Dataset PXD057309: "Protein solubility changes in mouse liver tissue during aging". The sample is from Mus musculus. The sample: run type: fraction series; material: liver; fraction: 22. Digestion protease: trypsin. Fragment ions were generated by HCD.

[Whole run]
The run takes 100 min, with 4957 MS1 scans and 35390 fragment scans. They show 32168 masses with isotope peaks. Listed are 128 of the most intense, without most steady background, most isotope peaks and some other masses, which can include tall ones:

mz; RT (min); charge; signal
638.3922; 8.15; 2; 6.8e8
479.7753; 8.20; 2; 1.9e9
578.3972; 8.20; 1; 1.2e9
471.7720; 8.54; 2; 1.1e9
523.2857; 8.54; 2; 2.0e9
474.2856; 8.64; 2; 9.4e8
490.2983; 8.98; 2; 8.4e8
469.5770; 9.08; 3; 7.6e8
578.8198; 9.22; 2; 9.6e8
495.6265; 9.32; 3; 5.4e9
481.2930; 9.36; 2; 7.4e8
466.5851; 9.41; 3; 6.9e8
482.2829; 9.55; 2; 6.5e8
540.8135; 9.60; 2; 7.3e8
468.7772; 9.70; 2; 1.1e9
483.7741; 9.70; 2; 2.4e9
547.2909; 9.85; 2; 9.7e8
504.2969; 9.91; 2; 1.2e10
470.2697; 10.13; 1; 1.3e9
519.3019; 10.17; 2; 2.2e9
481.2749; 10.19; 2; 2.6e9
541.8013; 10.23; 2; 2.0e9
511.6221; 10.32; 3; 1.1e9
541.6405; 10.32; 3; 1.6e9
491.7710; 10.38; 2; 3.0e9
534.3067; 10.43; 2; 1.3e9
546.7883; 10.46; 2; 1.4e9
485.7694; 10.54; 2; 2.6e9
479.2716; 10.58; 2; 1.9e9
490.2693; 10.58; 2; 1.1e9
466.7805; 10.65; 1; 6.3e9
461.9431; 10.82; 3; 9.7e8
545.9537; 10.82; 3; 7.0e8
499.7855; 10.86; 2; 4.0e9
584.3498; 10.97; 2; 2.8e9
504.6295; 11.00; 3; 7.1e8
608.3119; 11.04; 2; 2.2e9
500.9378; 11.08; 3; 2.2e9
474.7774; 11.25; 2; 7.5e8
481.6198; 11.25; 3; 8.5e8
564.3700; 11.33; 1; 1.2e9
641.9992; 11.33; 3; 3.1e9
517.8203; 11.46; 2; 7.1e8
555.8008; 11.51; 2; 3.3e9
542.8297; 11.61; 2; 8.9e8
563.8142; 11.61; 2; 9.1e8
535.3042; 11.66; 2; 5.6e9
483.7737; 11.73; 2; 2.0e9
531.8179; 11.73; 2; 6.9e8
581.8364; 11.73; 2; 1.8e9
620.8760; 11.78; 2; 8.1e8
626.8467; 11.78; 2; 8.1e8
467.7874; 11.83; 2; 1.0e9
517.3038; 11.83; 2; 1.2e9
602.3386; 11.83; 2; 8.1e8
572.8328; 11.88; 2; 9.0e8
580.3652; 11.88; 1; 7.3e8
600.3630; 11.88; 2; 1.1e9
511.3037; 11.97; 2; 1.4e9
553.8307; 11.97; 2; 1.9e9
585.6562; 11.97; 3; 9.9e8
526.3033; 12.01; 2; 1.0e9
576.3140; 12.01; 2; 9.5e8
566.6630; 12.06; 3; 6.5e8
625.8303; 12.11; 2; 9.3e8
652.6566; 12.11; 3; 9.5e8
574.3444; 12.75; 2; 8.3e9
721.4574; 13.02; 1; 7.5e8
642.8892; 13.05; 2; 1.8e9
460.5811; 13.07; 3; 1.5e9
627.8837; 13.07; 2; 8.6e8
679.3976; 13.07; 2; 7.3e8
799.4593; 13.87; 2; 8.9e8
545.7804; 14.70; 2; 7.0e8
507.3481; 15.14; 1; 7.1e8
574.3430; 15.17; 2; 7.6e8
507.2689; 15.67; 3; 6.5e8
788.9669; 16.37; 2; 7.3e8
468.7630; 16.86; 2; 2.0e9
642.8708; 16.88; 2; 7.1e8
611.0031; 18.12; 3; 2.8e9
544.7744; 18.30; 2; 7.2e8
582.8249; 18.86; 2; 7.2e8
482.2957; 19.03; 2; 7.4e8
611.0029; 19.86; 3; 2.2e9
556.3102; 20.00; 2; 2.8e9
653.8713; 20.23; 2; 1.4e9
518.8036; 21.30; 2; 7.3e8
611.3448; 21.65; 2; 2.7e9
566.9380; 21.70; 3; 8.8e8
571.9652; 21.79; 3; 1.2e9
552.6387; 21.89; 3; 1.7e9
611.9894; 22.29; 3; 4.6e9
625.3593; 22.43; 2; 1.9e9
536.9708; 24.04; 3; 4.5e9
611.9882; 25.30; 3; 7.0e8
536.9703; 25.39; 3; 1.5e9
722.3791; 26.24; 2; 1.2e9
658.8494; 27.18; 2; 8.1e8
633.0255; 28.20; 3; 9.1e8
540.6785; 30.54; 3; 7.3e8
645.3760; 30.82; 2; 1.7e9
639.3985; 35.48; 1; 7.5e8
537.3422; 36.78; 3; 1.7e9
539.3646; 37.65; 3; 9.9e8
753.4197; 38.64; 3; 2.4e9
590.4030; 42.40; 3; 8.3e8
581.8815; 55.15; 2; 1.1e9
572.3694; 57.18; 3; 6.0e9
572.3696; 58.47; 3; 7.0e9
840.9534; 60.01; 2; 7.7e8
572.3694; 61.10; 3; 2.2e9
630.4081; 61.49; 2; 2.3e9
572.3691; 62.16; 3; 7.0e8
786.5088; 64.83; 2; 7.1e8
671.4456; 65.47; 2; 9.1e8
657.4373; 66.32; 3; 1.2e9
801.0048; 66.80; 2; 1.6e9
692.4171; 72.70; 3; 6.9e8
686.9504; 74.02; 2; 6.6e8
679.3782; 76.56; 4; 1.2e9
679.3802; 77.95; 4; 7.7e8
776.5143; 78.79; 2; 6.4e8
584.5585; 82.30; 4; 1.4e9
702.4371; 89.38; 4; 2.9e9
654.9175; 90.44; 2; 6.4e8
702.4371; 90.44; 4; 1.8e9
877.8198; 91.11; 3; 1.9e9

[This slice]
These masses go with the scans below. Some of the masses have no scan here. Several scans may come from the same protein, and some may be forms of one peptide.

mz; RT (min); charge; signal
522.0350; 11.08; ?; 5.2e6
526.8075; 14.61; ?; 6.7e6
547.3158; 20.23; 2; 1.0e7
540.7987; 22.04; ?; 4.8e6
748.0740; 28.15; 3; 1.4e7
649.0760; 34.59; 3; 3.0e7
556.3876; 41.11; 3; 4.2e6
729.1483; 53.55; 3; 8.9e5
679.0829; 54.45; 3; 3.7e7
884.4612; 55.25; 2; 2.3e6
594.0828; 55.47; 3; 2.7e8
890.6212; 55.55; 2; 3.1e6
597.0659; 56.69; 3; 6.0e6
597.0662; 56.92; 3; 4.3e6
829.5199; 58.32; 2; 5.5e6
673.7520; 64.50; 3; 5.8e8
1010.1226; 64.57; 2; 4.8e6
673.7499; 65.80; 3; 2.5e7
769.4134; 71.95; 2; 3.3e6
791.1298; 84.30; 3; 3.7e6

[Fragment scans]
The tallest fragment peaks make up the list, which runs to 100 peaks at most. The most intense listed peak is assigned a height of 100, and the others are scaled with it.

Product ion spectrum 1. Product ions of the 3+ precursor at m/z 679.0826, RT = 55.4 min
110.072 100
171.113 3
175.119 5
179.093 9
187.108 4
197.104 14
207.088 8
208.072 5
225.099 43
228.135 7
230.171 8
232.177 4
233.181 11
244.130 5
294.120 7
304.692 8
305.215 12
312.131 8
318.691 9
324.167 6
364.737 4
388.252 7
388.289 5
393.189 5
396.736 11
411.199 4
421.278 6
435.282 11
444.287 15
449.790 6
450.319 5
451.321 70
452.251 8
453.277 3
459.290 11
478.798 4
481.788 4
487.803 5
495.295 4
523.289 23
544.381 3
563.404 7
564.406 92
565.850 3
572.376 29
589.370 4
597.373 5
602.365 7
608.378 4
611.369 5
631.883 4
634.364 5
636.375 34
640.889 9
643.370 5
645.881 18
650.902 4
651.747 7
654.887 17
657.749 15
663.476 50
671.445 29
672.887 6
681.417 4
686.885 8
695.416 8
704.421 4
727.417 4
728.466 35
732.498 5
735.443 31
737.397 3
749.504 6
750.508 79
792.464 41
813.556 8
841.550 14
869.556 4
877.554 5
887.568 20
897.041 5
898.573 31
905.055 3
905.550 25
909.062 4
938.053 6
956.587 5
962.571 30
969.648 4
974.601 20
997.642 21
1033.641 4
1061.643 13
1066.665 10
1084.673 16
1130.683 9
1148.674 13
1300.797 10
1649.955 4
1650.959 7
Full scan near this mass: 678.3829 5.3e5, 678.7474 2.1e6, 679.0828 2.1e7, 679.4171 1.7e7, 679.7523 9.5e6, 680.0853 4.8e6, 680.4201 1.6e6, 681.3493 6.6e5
Rank 1: (+304.21)-M(+15.99)ALVGLGVSHSVLK(+304.21)
How sure: 99%
Also possible: none close
Interpreted peaks:
imm. H	110.072
int(GL)	171.113
int(VS)	187.108
int(SH-CO)	197.104
int(SH-H2O)	207.088
int(SH)	225.099
int(GLG)	228.135
int(GVS)	244.130
int(SHS-H2O)	294.120
intact tag	305.215
int(SHS)	312.131
int(VSH)	324.167
int(VSHS)	411.199
y5-H2O++	435.282
y5++	444.287
y1+	451.321
b1+	452.251
b2-CH4SO+	459.290
y6-H2O++	478.798
y6++	487.803
a2+	495.295
b2+	523.289
y2+	564.406
y8++	565.850
b3-CH4SO+	572.376
a3+	608.378
b10-H2O++	634.364
b3+	636.375
b10++	643.370
y10++	650.902
precursor-CH4SO+++	657.749
y3+	663.476
b4-CH4SO+	671.445
b11++	686.885
b12-H2O++	727.417
b5-CH4SO+	728.466
y4-H2O+	732.498
b4+	735.443
y4+	750.508
b5+	792.464
b6-CH4SO+	841.550
y5-H2O+	869.556
a6+	877.554
y5+	887.568
b7-CH4SO+	898.573
b6+	905.550
y6-H2O+	956.587
b7+	962.571
y6+	974.601
b8-CH4SO+	997.642
a8+	1033.641
b8+	1061.643
b9-CH4SO+	1084.673
y8+	1130.683
b9+	1148.674
y10+	1300.797

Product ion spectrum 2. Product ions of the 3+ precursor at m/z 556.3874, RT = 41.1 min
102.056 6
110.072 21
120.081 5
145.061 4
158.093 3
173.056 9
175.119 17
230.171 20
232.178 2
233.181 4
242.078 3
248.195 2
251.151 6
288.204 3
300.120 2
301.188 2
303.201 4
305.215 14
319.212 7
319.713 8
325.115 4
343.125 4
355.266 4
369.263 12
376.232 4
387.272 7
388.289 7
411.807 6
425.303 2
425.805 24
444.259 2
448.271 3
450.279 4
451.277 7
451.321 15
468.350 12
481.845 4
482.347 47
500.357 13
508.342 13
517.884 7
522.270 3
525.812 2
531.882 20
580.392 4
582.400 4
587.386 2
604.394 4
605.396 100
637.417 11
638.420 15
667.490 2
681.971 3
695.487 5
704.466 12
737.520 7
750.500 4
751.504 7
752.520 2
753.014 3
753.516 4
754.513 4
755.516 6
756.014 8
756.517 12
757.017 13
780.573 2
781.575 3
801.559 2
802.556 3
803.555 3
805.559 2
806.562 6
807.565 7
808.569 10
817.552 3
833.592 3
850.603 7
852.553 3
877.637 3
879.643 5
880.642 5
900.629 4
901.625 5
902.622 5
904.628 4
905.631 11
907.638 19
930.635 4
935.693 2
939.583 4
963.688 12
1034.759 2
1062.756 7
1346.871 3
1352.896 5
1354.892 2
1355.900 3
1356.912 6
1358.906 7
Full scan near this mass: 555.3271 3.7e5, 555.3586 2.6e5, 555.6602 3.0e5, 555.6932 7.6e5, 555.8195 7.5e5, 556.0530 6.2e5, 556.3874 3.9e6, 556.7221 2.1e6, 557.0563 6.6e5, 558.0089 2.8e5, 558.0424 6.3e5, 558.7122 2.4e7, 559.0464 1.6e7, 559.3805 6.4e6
Rank 1: (+304.21)-K(+304.21)LLVPGK(+304.21)
How sure: 99%
Also possible: none close
Interpreted peaks:
y3++	303.201
intact tag	305.215
b1++	369.263
b2++	425.805
y1+	451.321
b3++	482.347
y2+	508.342
b4++	531.882
y3-H2O+	587.386
y3+	605.396
y4+	704.466
b1+	737.520
y5+	817.552
b2+	850.603
y6+	930.635
a3+	935.693
b3+	963.688
a4+	1034.759
b4+	1062.756

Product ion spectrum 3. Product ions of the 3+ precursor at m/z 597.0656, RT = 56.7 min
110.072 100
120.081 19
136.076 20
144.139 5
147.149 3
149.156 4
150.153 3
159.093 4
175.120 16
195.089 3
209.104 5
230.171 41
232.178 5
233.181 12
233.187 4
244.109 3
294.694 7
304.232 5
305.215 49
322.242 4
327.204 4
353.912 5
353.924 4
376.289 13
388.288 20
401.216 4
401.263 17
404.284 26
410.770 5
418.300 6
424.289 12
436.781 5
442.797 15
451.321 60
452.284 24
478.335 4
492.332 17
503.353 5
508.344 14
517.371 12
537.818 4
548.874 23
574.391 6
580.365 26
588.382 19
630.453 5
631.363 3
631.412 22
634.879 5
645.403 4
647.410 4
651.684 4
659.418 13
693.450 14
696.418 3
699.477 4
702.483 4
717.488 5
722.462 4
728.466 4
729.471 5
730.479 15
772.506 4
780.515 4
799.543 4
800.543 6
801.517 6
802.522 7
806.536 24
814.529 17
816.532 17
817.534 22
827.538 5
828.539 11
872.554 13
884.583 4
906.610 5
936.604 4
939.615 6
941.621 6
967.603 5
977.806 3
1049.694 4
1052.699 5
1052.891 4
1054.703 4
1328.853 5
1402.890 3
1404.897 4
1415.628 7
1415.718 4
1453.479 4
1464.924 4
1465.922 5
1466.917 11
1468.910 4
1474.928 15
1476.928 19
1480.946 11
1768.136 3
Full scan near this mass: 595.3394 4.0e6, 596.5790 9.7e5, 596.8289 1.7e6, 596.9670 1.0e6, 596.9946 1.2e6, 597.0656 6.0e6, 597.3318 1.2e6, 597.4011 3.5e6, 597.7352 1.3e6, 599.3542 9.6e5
Rank 1: (+304.21)-FK(+304.21)VLLEK(+304.21)
How sure: 98%
Also possible: none close
Interpreted peaks:
imm. F	120.081
intact tag	305.215
a1+	424.289
b2++	442.797
y1+	451.321
b1+	452.284
b3++	492.332
b4++	548.874
y2+	580.365
y3+	693.450
y4+	806.536
b2+	884.583

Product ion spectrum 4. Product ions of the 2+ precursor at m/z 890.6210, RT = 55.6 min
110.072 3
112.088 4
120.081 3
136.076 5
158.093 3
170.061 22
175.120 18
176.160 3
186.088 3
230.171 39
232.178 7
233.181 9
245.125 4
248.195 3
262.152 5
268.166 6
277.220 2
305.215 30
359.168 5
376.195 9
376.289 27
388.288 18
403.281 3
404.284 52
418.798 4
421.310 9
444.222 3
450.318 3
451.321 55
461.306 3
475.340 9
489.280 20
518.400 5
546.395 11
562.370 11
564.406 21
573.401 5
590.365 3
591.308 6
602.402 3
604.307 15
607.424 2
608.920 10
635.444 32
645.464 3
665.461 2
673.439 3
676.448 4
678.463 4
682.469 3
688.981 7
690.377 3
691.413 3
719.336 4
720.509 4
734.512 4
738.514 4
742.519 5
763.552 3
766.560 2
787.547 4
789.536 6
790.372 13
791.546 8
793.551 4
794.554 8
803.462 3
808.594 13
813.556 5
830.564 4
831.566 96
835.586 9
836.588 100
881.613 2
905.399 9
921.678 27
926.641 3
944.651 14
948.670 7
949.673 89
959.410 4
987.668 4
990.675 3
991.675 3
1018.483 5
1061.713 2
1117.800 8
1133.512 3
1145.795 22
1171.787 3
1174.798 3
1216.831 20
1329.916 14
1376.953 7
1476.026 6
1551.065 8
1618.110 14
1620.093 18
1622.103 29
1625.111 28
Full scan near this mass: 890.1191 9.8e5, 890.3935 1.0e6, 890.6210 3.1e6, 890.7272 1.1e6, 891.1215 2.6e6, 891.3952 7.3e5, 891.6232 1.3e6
Rank 1: (+304.21)-VK(+304.21)IPVAIK(+304.21)
How sure: 99%
Also possible: none close
Interpreted peaks:
int(PVA)	268.166
intact tag	305.215
a1+	376.289
b1+	404.284
y1+	451.321
y2-H2O+	546.395
y2+	564.406
b5++	573.401
b6++	608.920
y3+	635.444
b7++	665.461
y7++	688.981
y4+	734.512
int(K(+304.21)IPV)	742.519
a2+	808.594
y5+	831.566
b2+	836.588
precursor-H2O++	881.613
a3+	921.678
y6+	944.651
b3+	949.673
a5+	1117.800
b5+	1145.795
b6+	1216.831
b7+	1329.916
y7+	1376.953

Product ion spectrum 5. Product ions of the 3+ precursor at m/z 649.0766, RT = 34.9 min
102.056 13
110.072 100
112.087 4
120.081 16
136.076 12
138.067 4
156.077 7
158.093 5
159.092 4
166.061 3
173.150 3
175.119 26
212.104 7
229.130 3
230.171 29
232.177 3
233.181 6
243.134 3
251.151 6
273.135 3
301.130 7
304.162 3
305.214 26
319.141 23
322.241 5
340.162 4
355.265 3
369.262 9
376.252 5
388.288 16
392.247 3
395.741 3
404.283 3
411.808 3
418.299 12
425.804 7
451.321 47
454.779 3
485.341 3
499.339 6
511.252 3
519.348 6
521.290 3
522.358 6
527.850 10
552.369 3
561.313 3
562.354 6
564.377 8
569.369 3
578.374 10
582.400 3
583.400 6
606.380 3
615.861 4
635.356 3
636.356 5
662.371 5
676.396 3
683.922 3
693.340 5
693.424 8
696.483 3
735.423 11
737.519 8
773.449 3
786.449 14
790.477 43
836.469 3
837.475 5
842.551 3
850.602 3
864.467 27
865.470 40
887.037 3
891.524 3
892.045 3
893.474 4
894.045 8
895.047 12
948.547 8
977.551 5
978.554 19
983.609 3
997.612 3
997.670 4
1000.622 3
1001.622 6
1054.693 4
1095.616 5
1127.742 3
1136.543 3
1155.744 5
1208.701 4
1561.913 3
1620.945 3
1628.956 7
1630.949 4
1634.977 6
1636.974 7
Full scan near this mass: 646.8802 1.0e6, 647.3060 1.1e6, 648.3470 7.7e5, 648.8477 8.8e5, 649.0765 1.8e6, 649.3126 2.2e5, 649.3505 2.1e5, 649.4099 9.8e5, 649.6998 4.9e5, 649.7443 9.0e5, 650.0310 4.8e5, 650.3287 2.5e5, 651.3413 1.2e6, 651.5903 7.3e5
Rank 1: (+304.21)-K(+304.21)LFGTPNQK(+304.21)
How sure: 99%
Also possible: none close
Interpreted peaks:
imm. F	120.081
intact tag	305.214
int(PNQ)	340.162
b1++	369.262
y4++	395.741
b2++	425.804
y1+	451.321
b3++	499.339
b4++	527.850
y2-NH3+	562.354
b5-H2O++	569.369
b5++	578.374
y3-NH3+	676.396
b7++	683.922
y3+	693.424
b1+	737.519
y4-NH3+	773.449
y4+	790.477
b2+	850.602
y5+	891.524
y6+	948.547
b3+	997.670
b4+	1054.693
y7+	1095.616
a5+	1127.742
b5+	1155.744
y8+	1208.701

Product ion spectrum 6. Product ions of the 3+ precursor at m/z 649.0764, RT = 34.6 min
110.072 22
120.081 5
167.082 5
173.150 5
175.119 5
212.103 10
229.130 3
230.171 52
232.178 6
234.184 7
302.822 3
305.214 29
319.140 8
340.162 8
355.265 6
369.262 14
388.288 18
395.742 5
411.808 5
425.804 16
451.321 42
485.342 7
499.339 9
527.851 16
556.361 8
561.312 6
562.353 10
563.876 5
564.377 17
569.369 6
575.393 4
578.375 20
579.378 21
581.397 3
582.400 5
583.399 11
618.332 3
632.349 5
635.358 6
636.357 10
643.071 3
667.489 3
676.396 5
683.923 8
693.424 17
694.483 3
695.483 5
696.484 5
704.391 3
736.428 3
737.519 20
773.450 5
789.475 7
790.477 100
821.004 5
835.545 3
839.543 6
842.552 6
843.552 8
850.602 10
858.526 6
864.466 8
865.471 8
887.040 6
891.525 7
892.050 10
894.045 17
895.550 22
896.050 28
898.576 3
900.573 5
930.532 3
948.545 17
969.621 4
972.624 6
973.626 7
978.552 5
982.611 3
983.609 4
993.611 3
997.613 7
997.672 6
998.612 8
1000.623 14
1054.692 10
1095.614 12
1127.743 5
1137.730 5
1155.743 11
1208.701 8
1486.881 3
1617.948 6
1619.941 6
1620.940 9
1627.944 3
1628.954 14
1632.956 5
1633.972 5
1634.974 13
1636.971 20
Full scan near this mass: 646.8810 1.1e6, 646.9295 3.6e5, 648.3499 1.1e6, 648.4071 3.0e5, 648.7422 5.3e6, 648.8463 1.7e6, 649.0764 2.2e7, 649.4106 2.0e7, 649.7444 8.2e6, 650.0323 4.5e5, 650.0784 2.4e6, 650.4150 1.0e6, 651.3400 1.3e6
Same precursor as scan 5 and at about the same time. The peaks in common include that scan's y1+, y3+, y4+, y4++, y5+, y6+, y7+ and y8+.
Rank 1: (+304.21)-K(+304.21)LFGTPNQK(+304.21)
How sure: 99%
Also possible: none close
Interpreted peaks:
imm. F	120.081
int(PN)	212.103
intact tag	305.214
int(PNQ)	340.162
b1++	369.262
y4++	395.742
b2++	425.804
y1+	451.321
b3++	499.339
b4++	527.851
y2-NH3+	562.353
b5-H2O++	569.369
b5++	578.375
y2+	579.378
precursor-H2O+++	643.071
y3-NH3+	676.396
b7++	683.923
y3+	693.424
b1+	737.519
y4-NH3+	773.450
y4+	790.477
b2+	850.602
y5+	891.525
y6-H2O+	930.532
y6+	948.545
b3+	997.672
b4+	1054.692
y7+	1095.614
a5+	1127.743
b5-H2O+	1137.730
b5+	1155.743
y8+	1208.701

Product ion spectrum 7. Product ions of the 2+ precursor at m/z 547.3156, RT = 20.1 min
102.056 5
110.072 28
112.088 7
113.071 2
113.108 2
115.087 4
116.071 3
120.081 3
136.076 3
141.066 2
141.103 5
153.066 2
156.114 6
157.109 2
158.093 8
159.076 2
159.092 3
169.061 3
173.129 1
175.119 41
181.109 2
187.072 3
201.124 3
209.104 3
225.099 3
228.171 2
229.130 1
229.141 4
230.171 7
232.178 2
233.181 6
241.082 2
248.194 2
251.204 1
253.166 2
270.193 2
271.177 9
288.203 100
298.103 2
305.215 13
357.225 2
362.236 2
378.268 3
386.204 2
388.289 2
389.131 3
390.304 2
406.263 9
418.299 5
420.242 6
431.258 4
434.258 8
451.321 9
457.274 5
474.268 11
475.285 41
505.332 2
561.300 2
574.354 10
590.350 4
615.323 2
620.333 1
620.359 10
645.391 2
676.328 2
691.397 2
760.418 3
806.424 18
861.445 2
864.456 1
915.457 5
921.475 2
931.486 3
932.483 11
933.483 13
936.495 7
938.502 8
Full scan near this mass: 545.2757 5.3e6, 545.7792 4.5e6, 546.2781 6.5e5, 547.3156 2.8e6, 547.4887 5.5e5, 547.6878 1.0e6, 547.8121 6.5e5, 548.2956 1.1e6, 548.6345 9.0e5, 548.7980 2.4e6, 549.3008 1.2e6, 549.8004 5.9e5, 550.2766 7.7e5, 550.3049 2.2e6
Rank 1: (+304.21)-LSDADLR
How sure: 95%
Also possible: none close
Interpreted peaks:
imm. R-NH3	112.088
y1-H2O+	157.109
y1-NH3+	158.093
int(DA-CO)	159.076
y1+	175.119
int(DA)	187.072
y2-H2O+	270.193
y2-NH3+	271.177
y2+	288.203
intact tag	305.215
y3-NH3+	386.204
int(SDAD)	389.131
a1+	390.304
b1+	418.299
y4+	474.268
b2+	505.332
b3+	620.359
y6+	676.328
b4+	691.397
b5+	806.424

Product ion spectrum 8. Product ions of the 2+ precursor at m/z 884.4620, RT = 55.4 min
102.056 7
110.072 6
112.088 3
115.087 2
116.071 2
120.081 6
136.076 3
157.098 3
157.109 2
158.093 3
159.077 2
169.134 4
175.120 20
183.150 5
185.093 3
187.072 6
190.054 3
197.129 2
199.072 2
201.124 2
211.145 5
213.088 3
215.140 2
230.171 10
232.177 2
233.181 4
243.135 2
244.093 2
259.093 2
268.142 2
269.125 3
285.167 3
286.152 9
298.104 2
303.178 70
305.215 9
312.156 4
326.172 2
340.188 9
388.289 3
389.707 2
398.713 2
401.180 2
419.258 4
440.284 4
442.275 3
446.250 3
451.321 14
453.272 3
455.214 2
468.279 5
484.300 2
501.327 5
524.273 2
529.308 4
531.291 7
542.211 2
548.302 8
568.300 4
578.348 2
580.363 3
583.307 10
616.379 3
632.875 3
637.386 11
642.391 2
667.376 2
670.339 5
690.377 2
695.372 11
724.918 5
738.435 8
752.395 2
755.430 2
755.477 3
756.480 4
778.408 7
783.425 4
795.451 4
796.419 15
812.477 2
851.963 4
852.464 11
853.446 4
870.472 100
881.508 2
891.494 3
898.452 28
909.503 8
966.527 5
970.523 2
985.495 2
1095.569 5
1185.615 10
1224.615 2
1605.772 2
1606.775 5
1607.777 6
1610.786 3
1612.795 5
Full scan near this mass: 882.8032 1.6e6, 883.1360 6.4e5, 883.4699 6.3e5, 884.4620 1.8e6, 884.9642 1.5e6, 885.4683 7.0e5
Rank 1: (+304.21)-YDSLDPLELDQR
How sure: 99%
Also possible: none close
Interpreted peaks:
imm. E	102.056
imm. R-NH3	112.088
imm. Y	136.076
y1-H2O+	157.109
y1-NH3+	158.093
y1+	175.120
int(PL-CO)	183.150
int(DP-CO)	185.093
int(SL)	201.124
int(PL)	211.145
int(DP)	213.088
int(LE-CO)	215.140
int(LE)	243.135
int(DQ)	244.093
y2-H2O+	285.167
y2-NH3+	286.152
y2+	303.178
intact tag	305.215
int(LDP)	326.172
int(PLE)	340.188
y3-NH3+	401.180
a1+	440.284
int(PLEL)	453.272
int(DPLE)	455.214
b1+	468.279
y4+	531.291
int(PLELD)	568.300
b2+	583.307
b3+	670.339
a4+	755.430
b4+	783.425
y7-H2O+	852.464
y7-NH3+	853.446
y7+	870.472
b5+	898.452
y8+	985.495
y10+	1185.615

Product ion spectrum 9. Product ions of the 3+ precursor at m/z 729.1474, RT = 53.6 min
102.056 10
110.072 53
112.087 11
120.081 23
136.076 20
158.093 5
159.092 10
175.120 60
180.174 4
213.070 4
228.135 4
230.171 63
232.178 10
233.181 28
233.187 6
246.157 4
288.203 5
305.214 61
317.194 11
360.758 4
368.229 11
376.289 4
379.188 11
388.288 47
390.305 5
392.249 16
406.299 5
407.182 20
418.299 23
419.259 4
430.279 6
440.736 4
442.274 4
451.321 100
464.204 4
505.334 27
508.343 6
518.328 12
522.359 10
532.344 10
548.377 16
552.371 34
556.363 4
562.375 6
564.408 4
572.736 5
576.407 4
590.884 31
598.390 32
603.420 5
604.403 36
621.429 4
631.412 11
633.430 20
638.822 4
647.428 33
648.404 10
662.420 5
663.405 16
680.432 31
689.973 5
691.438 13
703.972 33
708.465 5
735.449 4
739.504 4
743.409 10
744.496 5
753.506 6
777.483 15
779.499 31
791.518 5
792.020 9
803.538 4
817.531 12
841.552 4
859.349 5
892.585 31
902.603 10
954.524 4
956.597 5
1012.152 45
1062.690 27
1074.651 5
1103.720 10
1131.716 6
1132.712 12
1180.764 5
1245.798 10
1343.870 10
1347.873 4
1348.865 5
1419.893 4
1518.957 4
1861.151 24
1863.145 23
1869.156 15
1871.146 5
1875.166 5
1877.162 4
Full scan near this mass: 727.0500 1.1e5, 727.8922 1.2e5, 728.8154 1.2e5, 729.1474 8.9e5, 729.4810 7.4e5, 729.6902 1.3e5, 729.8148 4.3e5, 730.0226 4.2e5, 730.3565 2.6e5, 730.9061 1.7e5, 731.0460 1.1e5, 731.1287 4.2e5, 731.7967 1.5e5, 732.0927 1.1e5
Rank 1: (+304.21)-SLVSK(+304.21)GILVQTK(+304.21)
How sure: 99%
Also possible: none close
Interpreted peaks:
intact tag	305.214
b1+	392.249
y1+	451.321
b2+	505.334
y2+	552.371
b5++	562.375
a3+	576.407
b6++	590.884
int(K(+304.21)GI)	603.420
b3+	604.403
b7++	647.428
y3-H2O+	662.420
y3-NH3+	663.405
y3+	680.432
b4+	691.438
b8++	703.972
b9-H2O++	744.496
b9++	753.506
y4+	779.499
y9++	791.518
y9++ isotope	792.020
b10++	817.531
y5+	892.585
y7+	1062.690
b6+	1180.764

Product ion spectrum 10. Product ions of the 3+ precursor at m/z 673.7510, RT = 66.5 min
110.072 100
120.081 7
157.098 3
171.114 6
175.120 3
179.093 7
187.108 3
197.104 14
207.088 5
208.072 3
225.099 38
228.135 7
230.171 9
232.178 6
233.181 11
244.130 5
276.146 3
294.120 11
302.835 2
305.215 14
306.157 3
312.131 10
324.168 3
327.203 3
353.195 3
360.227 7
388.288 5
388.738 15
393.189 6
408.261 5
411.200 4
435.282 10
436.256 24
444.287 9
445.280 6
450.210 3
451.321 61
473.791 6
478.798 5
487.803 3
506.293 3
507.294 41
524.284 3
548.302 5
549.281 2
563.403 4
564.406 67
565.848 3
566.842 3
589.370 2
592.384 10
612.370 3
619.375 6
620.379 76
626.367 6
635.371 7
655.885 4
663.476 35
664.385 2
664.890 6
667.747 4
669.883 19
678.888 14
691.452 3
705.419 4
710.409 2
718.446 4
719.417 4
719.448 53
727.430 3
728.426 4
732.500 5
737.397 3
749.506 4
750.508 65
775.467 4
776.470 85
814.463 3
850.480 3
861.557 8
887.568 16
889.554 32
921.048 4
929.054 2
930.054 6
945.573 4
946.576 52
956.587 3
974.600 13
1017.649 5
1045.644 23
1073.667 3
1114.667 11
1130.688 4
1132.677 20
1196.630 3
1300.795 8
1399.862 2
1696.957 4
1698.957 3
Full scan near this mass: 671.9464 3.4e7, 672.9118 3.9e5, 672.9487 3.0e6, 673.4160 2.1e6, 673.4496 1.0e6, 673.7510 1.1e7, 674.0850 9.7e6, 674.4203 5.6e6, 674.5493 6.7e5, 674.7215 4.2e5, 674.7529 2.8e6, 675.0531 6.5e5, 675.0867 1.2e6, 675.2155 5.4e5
Against scan 1, this peptide measures about 15.99 Da lighter. Shared peaks include scan 1's y4+, y5+, y5++, y6+, y6++, y8+, y8++ and y10+. Shifted by that mass: scan 1's b1+ to 436.256, b2+ to 507.294, b3+ to 620.379, b4+ to 719.448, b5+ to 776.470.
Rank 1: (+304.21)-MALVGLGVSHSVLK(+304.21)
How sure: 99%
Also possible: none close
Interpreted peaks:
imm. H	110.072
int(VG)	157.098
int(GL)	171.114
int(VS)	187.108
int(SH-CO)	197.104
int(SH-H2O)	207.088
int(SH)	225.099
int(GLG)	228.135
int(GVS)	244.130
int(SHS-H2O)	294.120
intact tag	305.215
int(VSH-H2O)	306.157
int(SHS)	312.131
int(VSH)	324.168
int(VGLG)	327.203
a1+	408.261
int(VSHS)	411.200
y5-H2O++	435.282
b1+	436.256
y5++	444.287
y1+	451.321
y6-H2O++	478.798
y6++	487.803
b2+	507.294
y2+	564.406
y8++	565.848
a3+	592.384
b3+	620.379
b10-H2O++	626.367
b10++	635.371
y3+	663.476
precursor-H2O+++	667.747
b11-H2O++	669.883
b11++	678.888
a4+	691.452
b12-H2O++	719.417
b4+	719.448
b12++	728.426
y4-H2O+	732.500
y4+	750.508
b5+	776.470
a6+	861.557
y5+	887.568
b6+	889.554
b7+	946.576
y6-H2O+	956.587
y6+	974.600
a8+	1017.649
b8+	1045.644
y7+	1073.667
b9-H2O+	1114.667
y8+	1130.688
b9+	1132.677
y10+	1300.795
y11+	1399.862

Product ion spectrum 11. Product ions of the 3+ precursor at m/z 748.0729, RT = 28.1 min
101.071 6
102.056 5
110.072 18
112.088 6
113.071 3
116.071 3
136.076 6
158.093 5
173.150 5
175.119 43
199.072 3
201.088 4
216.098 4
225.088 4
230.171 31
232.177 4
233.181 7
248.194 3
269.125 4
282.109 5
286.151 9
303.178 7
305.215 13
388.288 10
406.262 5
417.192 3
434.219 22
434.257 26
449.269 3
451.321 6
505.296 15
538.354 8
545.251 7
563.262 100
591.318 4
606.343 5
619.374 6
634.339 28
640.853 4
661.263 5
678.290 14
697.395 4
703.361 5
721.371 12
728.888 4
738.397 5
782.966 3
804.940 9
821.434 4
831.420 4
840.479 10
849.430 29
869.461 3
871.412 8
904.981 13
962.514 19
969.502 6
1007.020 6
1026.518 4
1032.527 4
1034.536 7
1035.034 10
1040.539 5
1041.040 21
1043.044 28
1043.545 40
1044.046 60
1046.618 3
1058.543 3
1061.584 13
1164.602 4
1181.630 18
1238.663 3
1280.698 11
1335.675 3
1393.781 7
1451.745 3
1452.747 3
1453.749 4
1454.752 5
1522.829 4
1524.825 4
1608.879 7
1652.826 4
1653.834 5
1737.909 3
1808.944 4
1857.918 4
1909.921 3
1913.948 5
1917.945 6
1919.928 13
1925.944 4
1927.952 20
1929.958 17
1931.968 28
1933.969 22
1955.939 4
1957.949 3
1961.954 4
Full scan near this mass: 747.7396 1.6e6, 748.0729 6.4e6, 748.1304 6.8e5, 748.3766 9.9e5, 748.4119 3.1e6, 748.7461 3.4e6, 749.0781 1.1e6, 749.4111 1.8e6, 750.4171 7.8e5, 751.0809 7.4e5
Rank 1: (+304.21)-EAESQLVK(+304.21)ADEMQR
How sure: 99%
Also possible: none close
Interpreted peaks:
imm. Q	101.071
imm. E	102.056
imm. R-NH3	112.088
y1-NH3+	158.093
y1+	175.119
int(AE)	201.088
int(SQ)	216.098
y2-NH3+	286.151
y2+	303.178
intact tag	305.215
a1+	406.262
y3-NH3+	417.192
y3+	434.219
b1+	434.257
b2+	505.296
y4-H2O+	545.251
y4+	563.262
y7++	591.318
a3+	606.343
int(K(+304.21)AD)	619.374
b3+	634.339
y8++	640.853
y5-NH3+	661.263
y5+	678.290
y9++	697.395
b4-H2O+	703.361
b4+	721.371
b9++	782.966
y11++	804.940
a5+	821.434
b5-H2O+	831.420
b10++	840.479
b5+	849.430
y12++	869.461
b6+	962.514
b7+	1061.584
y7-NH3+	1164.602
y7+	1181.630
y8+	1280.698
y9+	1393.781
y11+	1608.879
y12+	1737.909
y13+	1808.944

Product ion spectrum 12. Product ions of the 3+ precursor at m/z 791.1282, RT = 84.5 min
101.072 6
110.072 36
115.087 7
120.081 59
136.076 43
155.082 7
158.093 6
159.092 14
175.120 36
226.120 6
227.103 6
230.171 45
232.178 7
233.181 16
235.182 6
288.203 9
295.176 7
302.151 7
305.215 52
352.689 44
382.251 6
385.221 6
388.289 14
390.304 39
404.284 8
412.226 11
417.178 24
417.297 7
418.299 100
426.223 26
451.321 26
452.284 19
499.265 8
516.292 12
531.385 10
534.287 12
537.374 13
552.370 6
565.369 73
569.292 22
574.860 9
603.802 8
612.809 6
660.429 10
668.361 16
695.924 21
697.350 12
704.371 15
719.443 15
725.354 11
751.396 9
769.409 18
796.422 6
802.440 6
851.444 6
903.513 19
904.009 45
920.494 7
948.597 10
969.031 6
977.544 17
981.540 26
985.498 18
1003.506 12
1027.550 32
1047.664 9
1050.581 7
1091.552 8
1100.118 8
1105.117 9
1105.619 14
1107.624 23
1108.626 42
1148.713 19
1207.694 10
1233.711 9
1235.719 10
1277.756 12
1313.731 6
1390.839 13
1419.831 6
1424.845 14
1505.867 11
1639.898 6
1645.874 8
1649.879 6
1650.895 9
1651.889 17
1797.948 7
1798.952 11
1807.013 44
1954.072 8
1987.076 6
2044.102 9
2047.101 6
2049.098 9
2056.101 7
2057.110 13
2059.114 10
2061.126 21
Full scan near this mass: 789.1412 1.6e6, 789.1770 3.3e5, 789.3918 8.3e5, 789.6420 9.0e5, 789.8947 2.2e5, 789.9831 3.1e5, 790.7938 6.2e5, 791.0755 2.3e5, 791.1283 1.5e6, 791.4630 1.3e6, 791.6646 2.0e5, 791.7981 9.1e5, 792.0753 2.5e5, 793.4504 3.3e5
Rank 1: (+304.21)-LFPGFDLETVK(+304.21)NNLR
How sure: 99%
Also possible: none close
Interpreted peaks:
imm. F	120.081
y1-NH3+	158.093
y1+	175.120
y2+	288.203
int(FPG)	302.151
intact tag	305.215
y3-NH3+	385.221
a1+	390.304
int(PGFD)	417.178
b1+	418.299
y4-NH3+	499.265
y4+	516.292
a2+	537.374
b2+	565.369
y7++	574.860
y9++	695.924
b4+	719.443
y13++	904.009
y5+	948.597
y14-NH3++	969.031
y14++	977.544
b6+	981.540
y6+	1047.664
y7+	1148.713
y8+	1277.756
y9+	1390.839
y10+	1505.867
y13+	1807.013
y14+	1954.072
Probable co-eluting peptide: (+304.21)-FSETFSLYPQFM(+15.99)FHLR, 3+, precursor 790.74. Ions: b3+ 668.361, b4+ 769.409, b6+ 1003.506, y8+ 1091.552

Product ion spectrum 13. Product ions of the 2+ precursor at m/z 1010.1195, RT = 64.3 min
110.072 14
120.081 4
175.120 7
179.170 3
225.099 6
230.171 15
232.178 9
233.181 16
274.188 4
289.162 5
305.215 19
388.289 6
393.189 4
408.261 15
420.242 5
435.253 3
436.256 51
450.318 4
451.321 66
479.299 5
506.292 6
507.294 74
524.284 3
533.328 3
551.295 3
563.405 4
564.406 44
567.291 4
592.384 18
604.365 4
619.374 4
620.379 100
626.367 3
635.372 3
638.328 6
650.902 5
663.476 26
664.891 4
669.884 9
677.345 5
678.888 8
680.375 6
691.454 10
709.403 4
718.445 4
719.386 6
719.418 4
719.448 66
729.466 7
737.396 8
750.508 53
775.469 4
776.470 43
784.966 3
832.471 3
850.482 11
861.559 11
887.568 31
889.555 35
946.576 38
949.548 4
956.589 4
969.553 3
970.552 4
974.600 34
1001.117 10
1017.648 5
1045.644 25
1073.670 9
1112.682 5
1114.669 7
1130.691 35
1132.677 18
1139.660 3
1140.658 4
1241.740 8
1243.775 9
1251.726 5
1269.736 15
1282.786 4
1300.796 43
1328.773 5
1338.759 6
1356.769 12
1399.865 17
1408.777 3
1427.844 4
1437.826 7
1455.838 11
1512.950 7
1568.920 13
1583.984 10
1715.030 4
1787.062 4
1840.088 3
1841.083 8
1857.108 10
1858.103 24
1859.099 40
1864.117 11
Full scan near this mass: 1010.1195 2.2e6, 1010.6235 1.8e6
The same neutral mass as scan 10, in a different charge state, but 2 min earlier. Shared peaks include that scan's y3+, y4+, y5+, y6+, y7+, y8+, y10+ and y11+.
Rank 1: (+304.21)-MALVGLGVSHSVLK(+304.21)
How sure: 99%
Also possible: none close
Interpreted peaks:
imm. H	110.072
int(SH)	225.099
intact tag	305.215
a1+	408.261
b1+	436.256
y1+	451.321
a2+	479.299
b2+	507.294
y2+	564.406
a3+	592.384
b3+	620.379
b10-H2O++	626.367
b10++	635.372
y10++	650.902
y3+	663.476
b11-H2O++	669.884
b11++	678.888
a4+	691.454
b12-H2O++	719.418
b4+	719.448
y4+	750.508
b5+	776.470
b13++	784.966
a6+	861.559
y5+	887.568
b6+	889.555
b7+	946.576
y6-H2O+	956.589
y6+	974.600
precursor-H2O++	1001.117
a8+	1017.648
b8+	1045.644
y7+	1073.670
y8-H2O+	1112.682
b9-H2O+	1114.669
y8+	1130.691
b9+	1132.677
a10+	1241.740
y9+	1243.775
b10-H2O+	1251.726
b10+	1269.736
y10-H2O+	1282.786
y10+	1300.796
a11+	1328.773
b11-H2O+	1338.759
b11+	1356.769
y11+	1399.865
a12+	1427.844
b12-H2O+	1437.826
b12+	1455.838
y12+	1512.950
b13+	1568.920
y13+	1583.984

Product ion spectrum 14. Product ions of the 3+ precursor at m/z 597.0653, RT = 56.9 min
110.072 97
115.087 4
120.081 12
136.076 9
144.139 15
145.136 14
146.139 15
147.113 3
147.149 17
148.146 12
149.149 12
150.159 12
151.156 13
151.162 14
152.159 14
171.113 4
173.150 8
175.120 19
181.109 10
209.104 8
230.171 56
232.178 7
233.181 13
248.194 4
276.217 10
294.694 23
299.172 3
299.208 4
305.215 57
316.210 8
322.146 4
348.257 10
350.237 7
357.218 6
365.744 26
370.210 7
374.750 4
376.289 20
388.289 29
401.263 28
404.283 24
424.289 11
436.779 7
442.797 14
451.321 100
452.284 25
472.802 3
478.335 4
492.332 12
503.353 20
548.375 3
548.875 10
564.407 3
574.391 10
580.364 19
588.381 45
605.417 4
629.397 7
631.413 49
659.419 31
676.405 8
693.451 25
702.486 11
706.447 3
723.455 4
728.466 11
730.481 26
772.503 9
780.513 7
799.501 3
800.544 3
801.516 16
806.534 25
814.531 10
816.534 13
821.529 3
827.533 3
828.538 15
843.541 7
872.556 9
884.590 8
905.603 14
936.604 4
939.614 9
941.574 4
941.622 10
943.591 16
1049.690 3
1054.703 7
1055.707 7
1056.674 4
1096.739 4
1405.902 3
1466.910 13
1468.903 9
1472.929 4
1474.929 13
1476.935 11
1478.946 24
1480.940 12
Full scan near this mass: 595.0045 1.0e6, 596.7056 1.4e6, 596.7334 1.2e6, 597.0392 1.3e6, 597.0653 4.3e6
The same precursor as scan 3 and at about the same time. Shared peaks include that scan's b2+, b2++, b3++, b4++, y1+, y2+, y3+ and y4+.
Rank 1: (+304.21)-FK(+304.21)VLLEK(+304.21)
How sure: 99%
Also possible: none close
Interpreted peaks:
imm. F	120.081
intact tag	305.215
a1+	424.289
b2++	442.797
y1+	451.321
b1+	452.284
b3++	492.332
b4++	548.875
y2+	580.364
b5++	605.417
y3+	693.451
y4+	806.534
b2+	884.590
y5+	905.603
b4+	1096.739

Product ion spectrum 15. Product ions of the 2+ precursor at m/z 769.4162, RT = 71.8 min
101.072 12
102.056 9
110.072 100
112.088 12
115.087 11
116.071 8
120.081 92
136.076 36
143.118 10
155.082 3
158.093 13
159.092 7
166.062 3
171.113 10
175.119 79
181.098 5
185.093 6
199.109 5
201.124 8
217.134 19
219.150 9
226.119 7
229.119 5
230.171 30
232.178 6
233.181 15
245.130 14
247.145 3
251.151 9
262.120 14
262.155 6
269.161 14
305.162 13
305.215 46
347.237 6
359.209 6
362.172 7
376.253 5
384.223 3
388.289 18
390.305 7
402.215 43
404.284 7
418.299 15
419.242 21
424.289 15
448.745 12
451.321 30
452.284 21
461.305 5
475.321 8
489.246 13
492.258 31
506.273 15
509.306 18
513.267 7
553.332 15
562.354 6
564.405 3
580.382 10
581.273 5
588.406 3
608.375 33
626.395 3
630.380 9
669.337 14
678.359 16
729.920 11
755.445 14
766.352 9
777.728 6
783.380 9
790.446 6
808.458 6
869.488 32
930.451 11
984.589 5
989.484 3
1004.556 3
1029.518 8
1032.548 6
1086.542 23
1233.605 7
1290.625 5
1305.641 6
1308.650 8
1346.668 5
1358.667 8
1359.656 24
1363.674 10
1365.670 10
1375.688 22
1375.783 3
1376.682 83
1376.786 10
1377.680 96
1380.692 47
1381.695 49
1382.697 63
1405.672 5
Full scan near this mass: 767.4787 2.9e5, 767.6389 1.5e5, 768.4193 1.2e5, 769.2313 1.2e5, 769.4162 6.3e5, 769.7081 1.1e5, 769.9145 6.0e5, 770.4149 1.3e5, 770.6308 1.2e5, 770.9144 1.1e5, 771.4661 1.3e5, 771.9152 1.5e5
Rank 1: (+304.21)-FGVFNYSPFR
How sure: 99%
Also possible: none close
Interpreted peaks:
imm. R-NH3	112.088
imm. F	120.081
imm. Y	136.076
y1-NH3+	158.093
y1+	175.119
y2-NH3+	305.162
intact tag	305.215
y3-NH3+	402.215
y3+	419.242
a1+	424.289
b1+	452.284
y4-NH3+	489.246
y4+	506.273
b2+	509.306
a3+	580.382
b3+	608.375
y5+	669.337
b4+	755.445
y6-NH3+	766.352
y6+	783.380
b5+	869.488
y7+	930.451
a6+	1004.556
y8+	1029.518
b6+	1032.548
y9+	1086.542
b9-NH3+	1346.668

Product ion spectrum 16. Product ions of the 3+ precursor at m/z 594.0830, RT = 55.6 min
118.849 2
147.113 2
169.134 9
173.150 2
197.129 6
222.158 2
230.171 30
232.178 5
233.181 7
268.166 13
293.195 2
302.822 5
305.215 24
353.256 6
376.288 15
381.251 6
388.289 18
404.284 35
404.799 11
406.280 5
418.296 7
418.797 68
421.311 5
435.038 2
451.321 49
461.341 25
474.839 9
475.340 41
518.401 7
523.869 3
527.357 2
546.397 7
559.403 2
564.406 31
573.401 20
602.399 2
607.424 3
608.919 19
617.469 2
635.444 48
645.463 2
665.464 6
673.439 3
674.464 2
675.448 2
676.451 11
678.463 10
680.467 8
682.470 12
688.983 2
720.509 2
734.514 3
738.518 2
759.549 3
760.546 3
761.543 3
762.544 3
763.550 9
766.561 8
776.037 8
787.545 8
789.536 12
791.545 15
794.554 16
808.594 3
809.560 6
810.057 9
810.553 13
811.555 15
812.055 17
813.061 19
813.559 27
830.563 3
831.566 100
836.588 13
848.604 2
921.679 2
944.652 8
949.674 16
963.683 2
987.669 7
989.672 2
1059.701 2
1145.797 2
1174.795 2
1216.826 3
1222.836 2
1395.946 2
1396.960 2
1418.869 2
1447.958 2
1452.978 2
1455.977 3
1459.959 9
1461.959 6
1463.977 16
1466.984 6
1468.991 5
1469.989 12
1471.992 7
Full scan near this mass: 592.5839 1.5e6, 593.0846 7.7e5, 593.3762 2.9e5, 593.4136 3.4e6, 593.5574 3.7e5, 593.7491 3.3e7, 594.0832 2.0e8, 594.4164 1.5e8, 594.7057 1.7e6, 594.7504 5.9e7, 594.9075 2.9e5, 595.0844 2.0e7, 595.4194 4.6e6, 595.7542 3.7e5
The same neutral mass as scan 4, at another charge and at about the same time. The peaks in common include that scan's b7++, y1+, y2+, y3+, y4+, y5+, y6+ and y7++.
Rank 1: (+304.21)-VK(+304.21)IPVAIK(+304.21)
How sure: 99%
Also possible: none close
Interpreted peaks:
int(PV-CO)	169.134
int(PV)	197.129
int(PVA)	268.166
intact tag	305.215
a1+	376.288
int(IPVA)	381.251
b1+	404.284
b2++	418.797
y1+	451.321
b3++	475.340
b4++	523.869
y2-H2O+	546.397
y2+	564.406
b5++	573.401
b6++	608.919
y3+	635.444
b7++	665.464
y7-NH3++	680.467
y7++	688.983
y4+	734.514
a2+	808.594
y5+	831.566
b2+	836.588
a3+	921.679
y6+	944.652
b3+	949.674
b5+	1145.797
b6+	1216.826

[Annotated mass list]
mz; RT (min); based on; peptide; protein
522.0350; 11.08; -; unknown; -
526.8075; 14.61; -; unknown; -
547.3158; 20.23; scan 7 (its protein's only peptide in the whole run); (+304.21)-LSDADLR; Cyp4b1 (rests on one peptide)
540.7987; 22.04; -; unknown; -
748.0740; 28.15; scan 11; (+304.21)-EAESQLVK(+304.21)ADEMQR; Dnajc3
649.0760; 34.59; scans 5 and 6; (+304.21)-K(+304.21)LFGTPNQK(+304.21); Egfr
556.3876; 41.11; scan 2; (+304.21)-K(+304.21)LLVPGK(+304.21); Vps29
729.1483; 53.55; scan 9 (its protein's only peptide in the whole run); (+304.21)-SLVSK(+304.21)GILVQTK(+304.21); H1-2 (rests on one peptide)
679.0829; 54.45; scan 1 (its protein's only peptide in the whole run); (+304.21)-M(+15.99)ALVGLGVSHSVLK(+304.21); Uqcrc2 (rests on one peptide)
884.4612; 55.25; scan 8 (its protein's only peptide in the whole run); (+304.21)-YDSLDPLELDQR; Akt2 (rests on one peptide)
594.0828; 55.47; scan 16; (+304.21)-VK(+304.21)IPVAIK(+304.21); Egfr (or a close relative)
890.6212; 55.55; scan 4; (+304.21)-VK(+304.21)IPVAIK(+304.21); Egfr (or a close relative)
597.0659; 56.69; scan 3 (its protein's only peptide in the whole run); (+304.21)-FK(+304.21)VLLEK(+304.21); Xpot (rests on one peptide)
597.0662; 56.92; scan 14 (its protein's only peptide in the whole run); (+304.21)-FK(+304.21)VLLEK(+304.21); Xpot (rests on one peptide)
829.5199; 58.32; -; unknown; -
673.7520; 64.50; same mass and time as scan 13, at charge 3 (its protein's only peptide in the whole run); (+304.21)-MALVGLGVSHSVLK(+304.21); Uqcrc2 (rests on one peptide)
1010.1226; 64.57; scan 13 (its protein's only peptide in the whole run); (+304.21)-MALVGLGVSHSVLK(+304.21); Uqcrc2 (rests on one peptide)
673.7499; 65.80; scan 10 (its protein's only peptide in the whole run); (+304.21)-MALVGLGVSHSVLK(+304.21); Uqcrc2 (rests on one peptide)
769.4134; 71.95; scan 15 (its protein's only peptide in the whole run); (+304.21)-FGVFNYSPFR; Zmynd8 (rests on one peptide)
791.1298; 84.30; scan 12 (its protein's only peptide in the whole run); (+304.21)-LFPGFDLETVK(+304.21)NNLR; Asns (rests on one peptide)

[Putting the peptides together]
- Scans 4, 5, 6 and 16: 2 peptides of Epidermal growth factor receptor (Egfr, Q01279). These scans cover residues 479-487 and 740-747 of its 1210 residues. 1 of the peptides could also come from a close relative.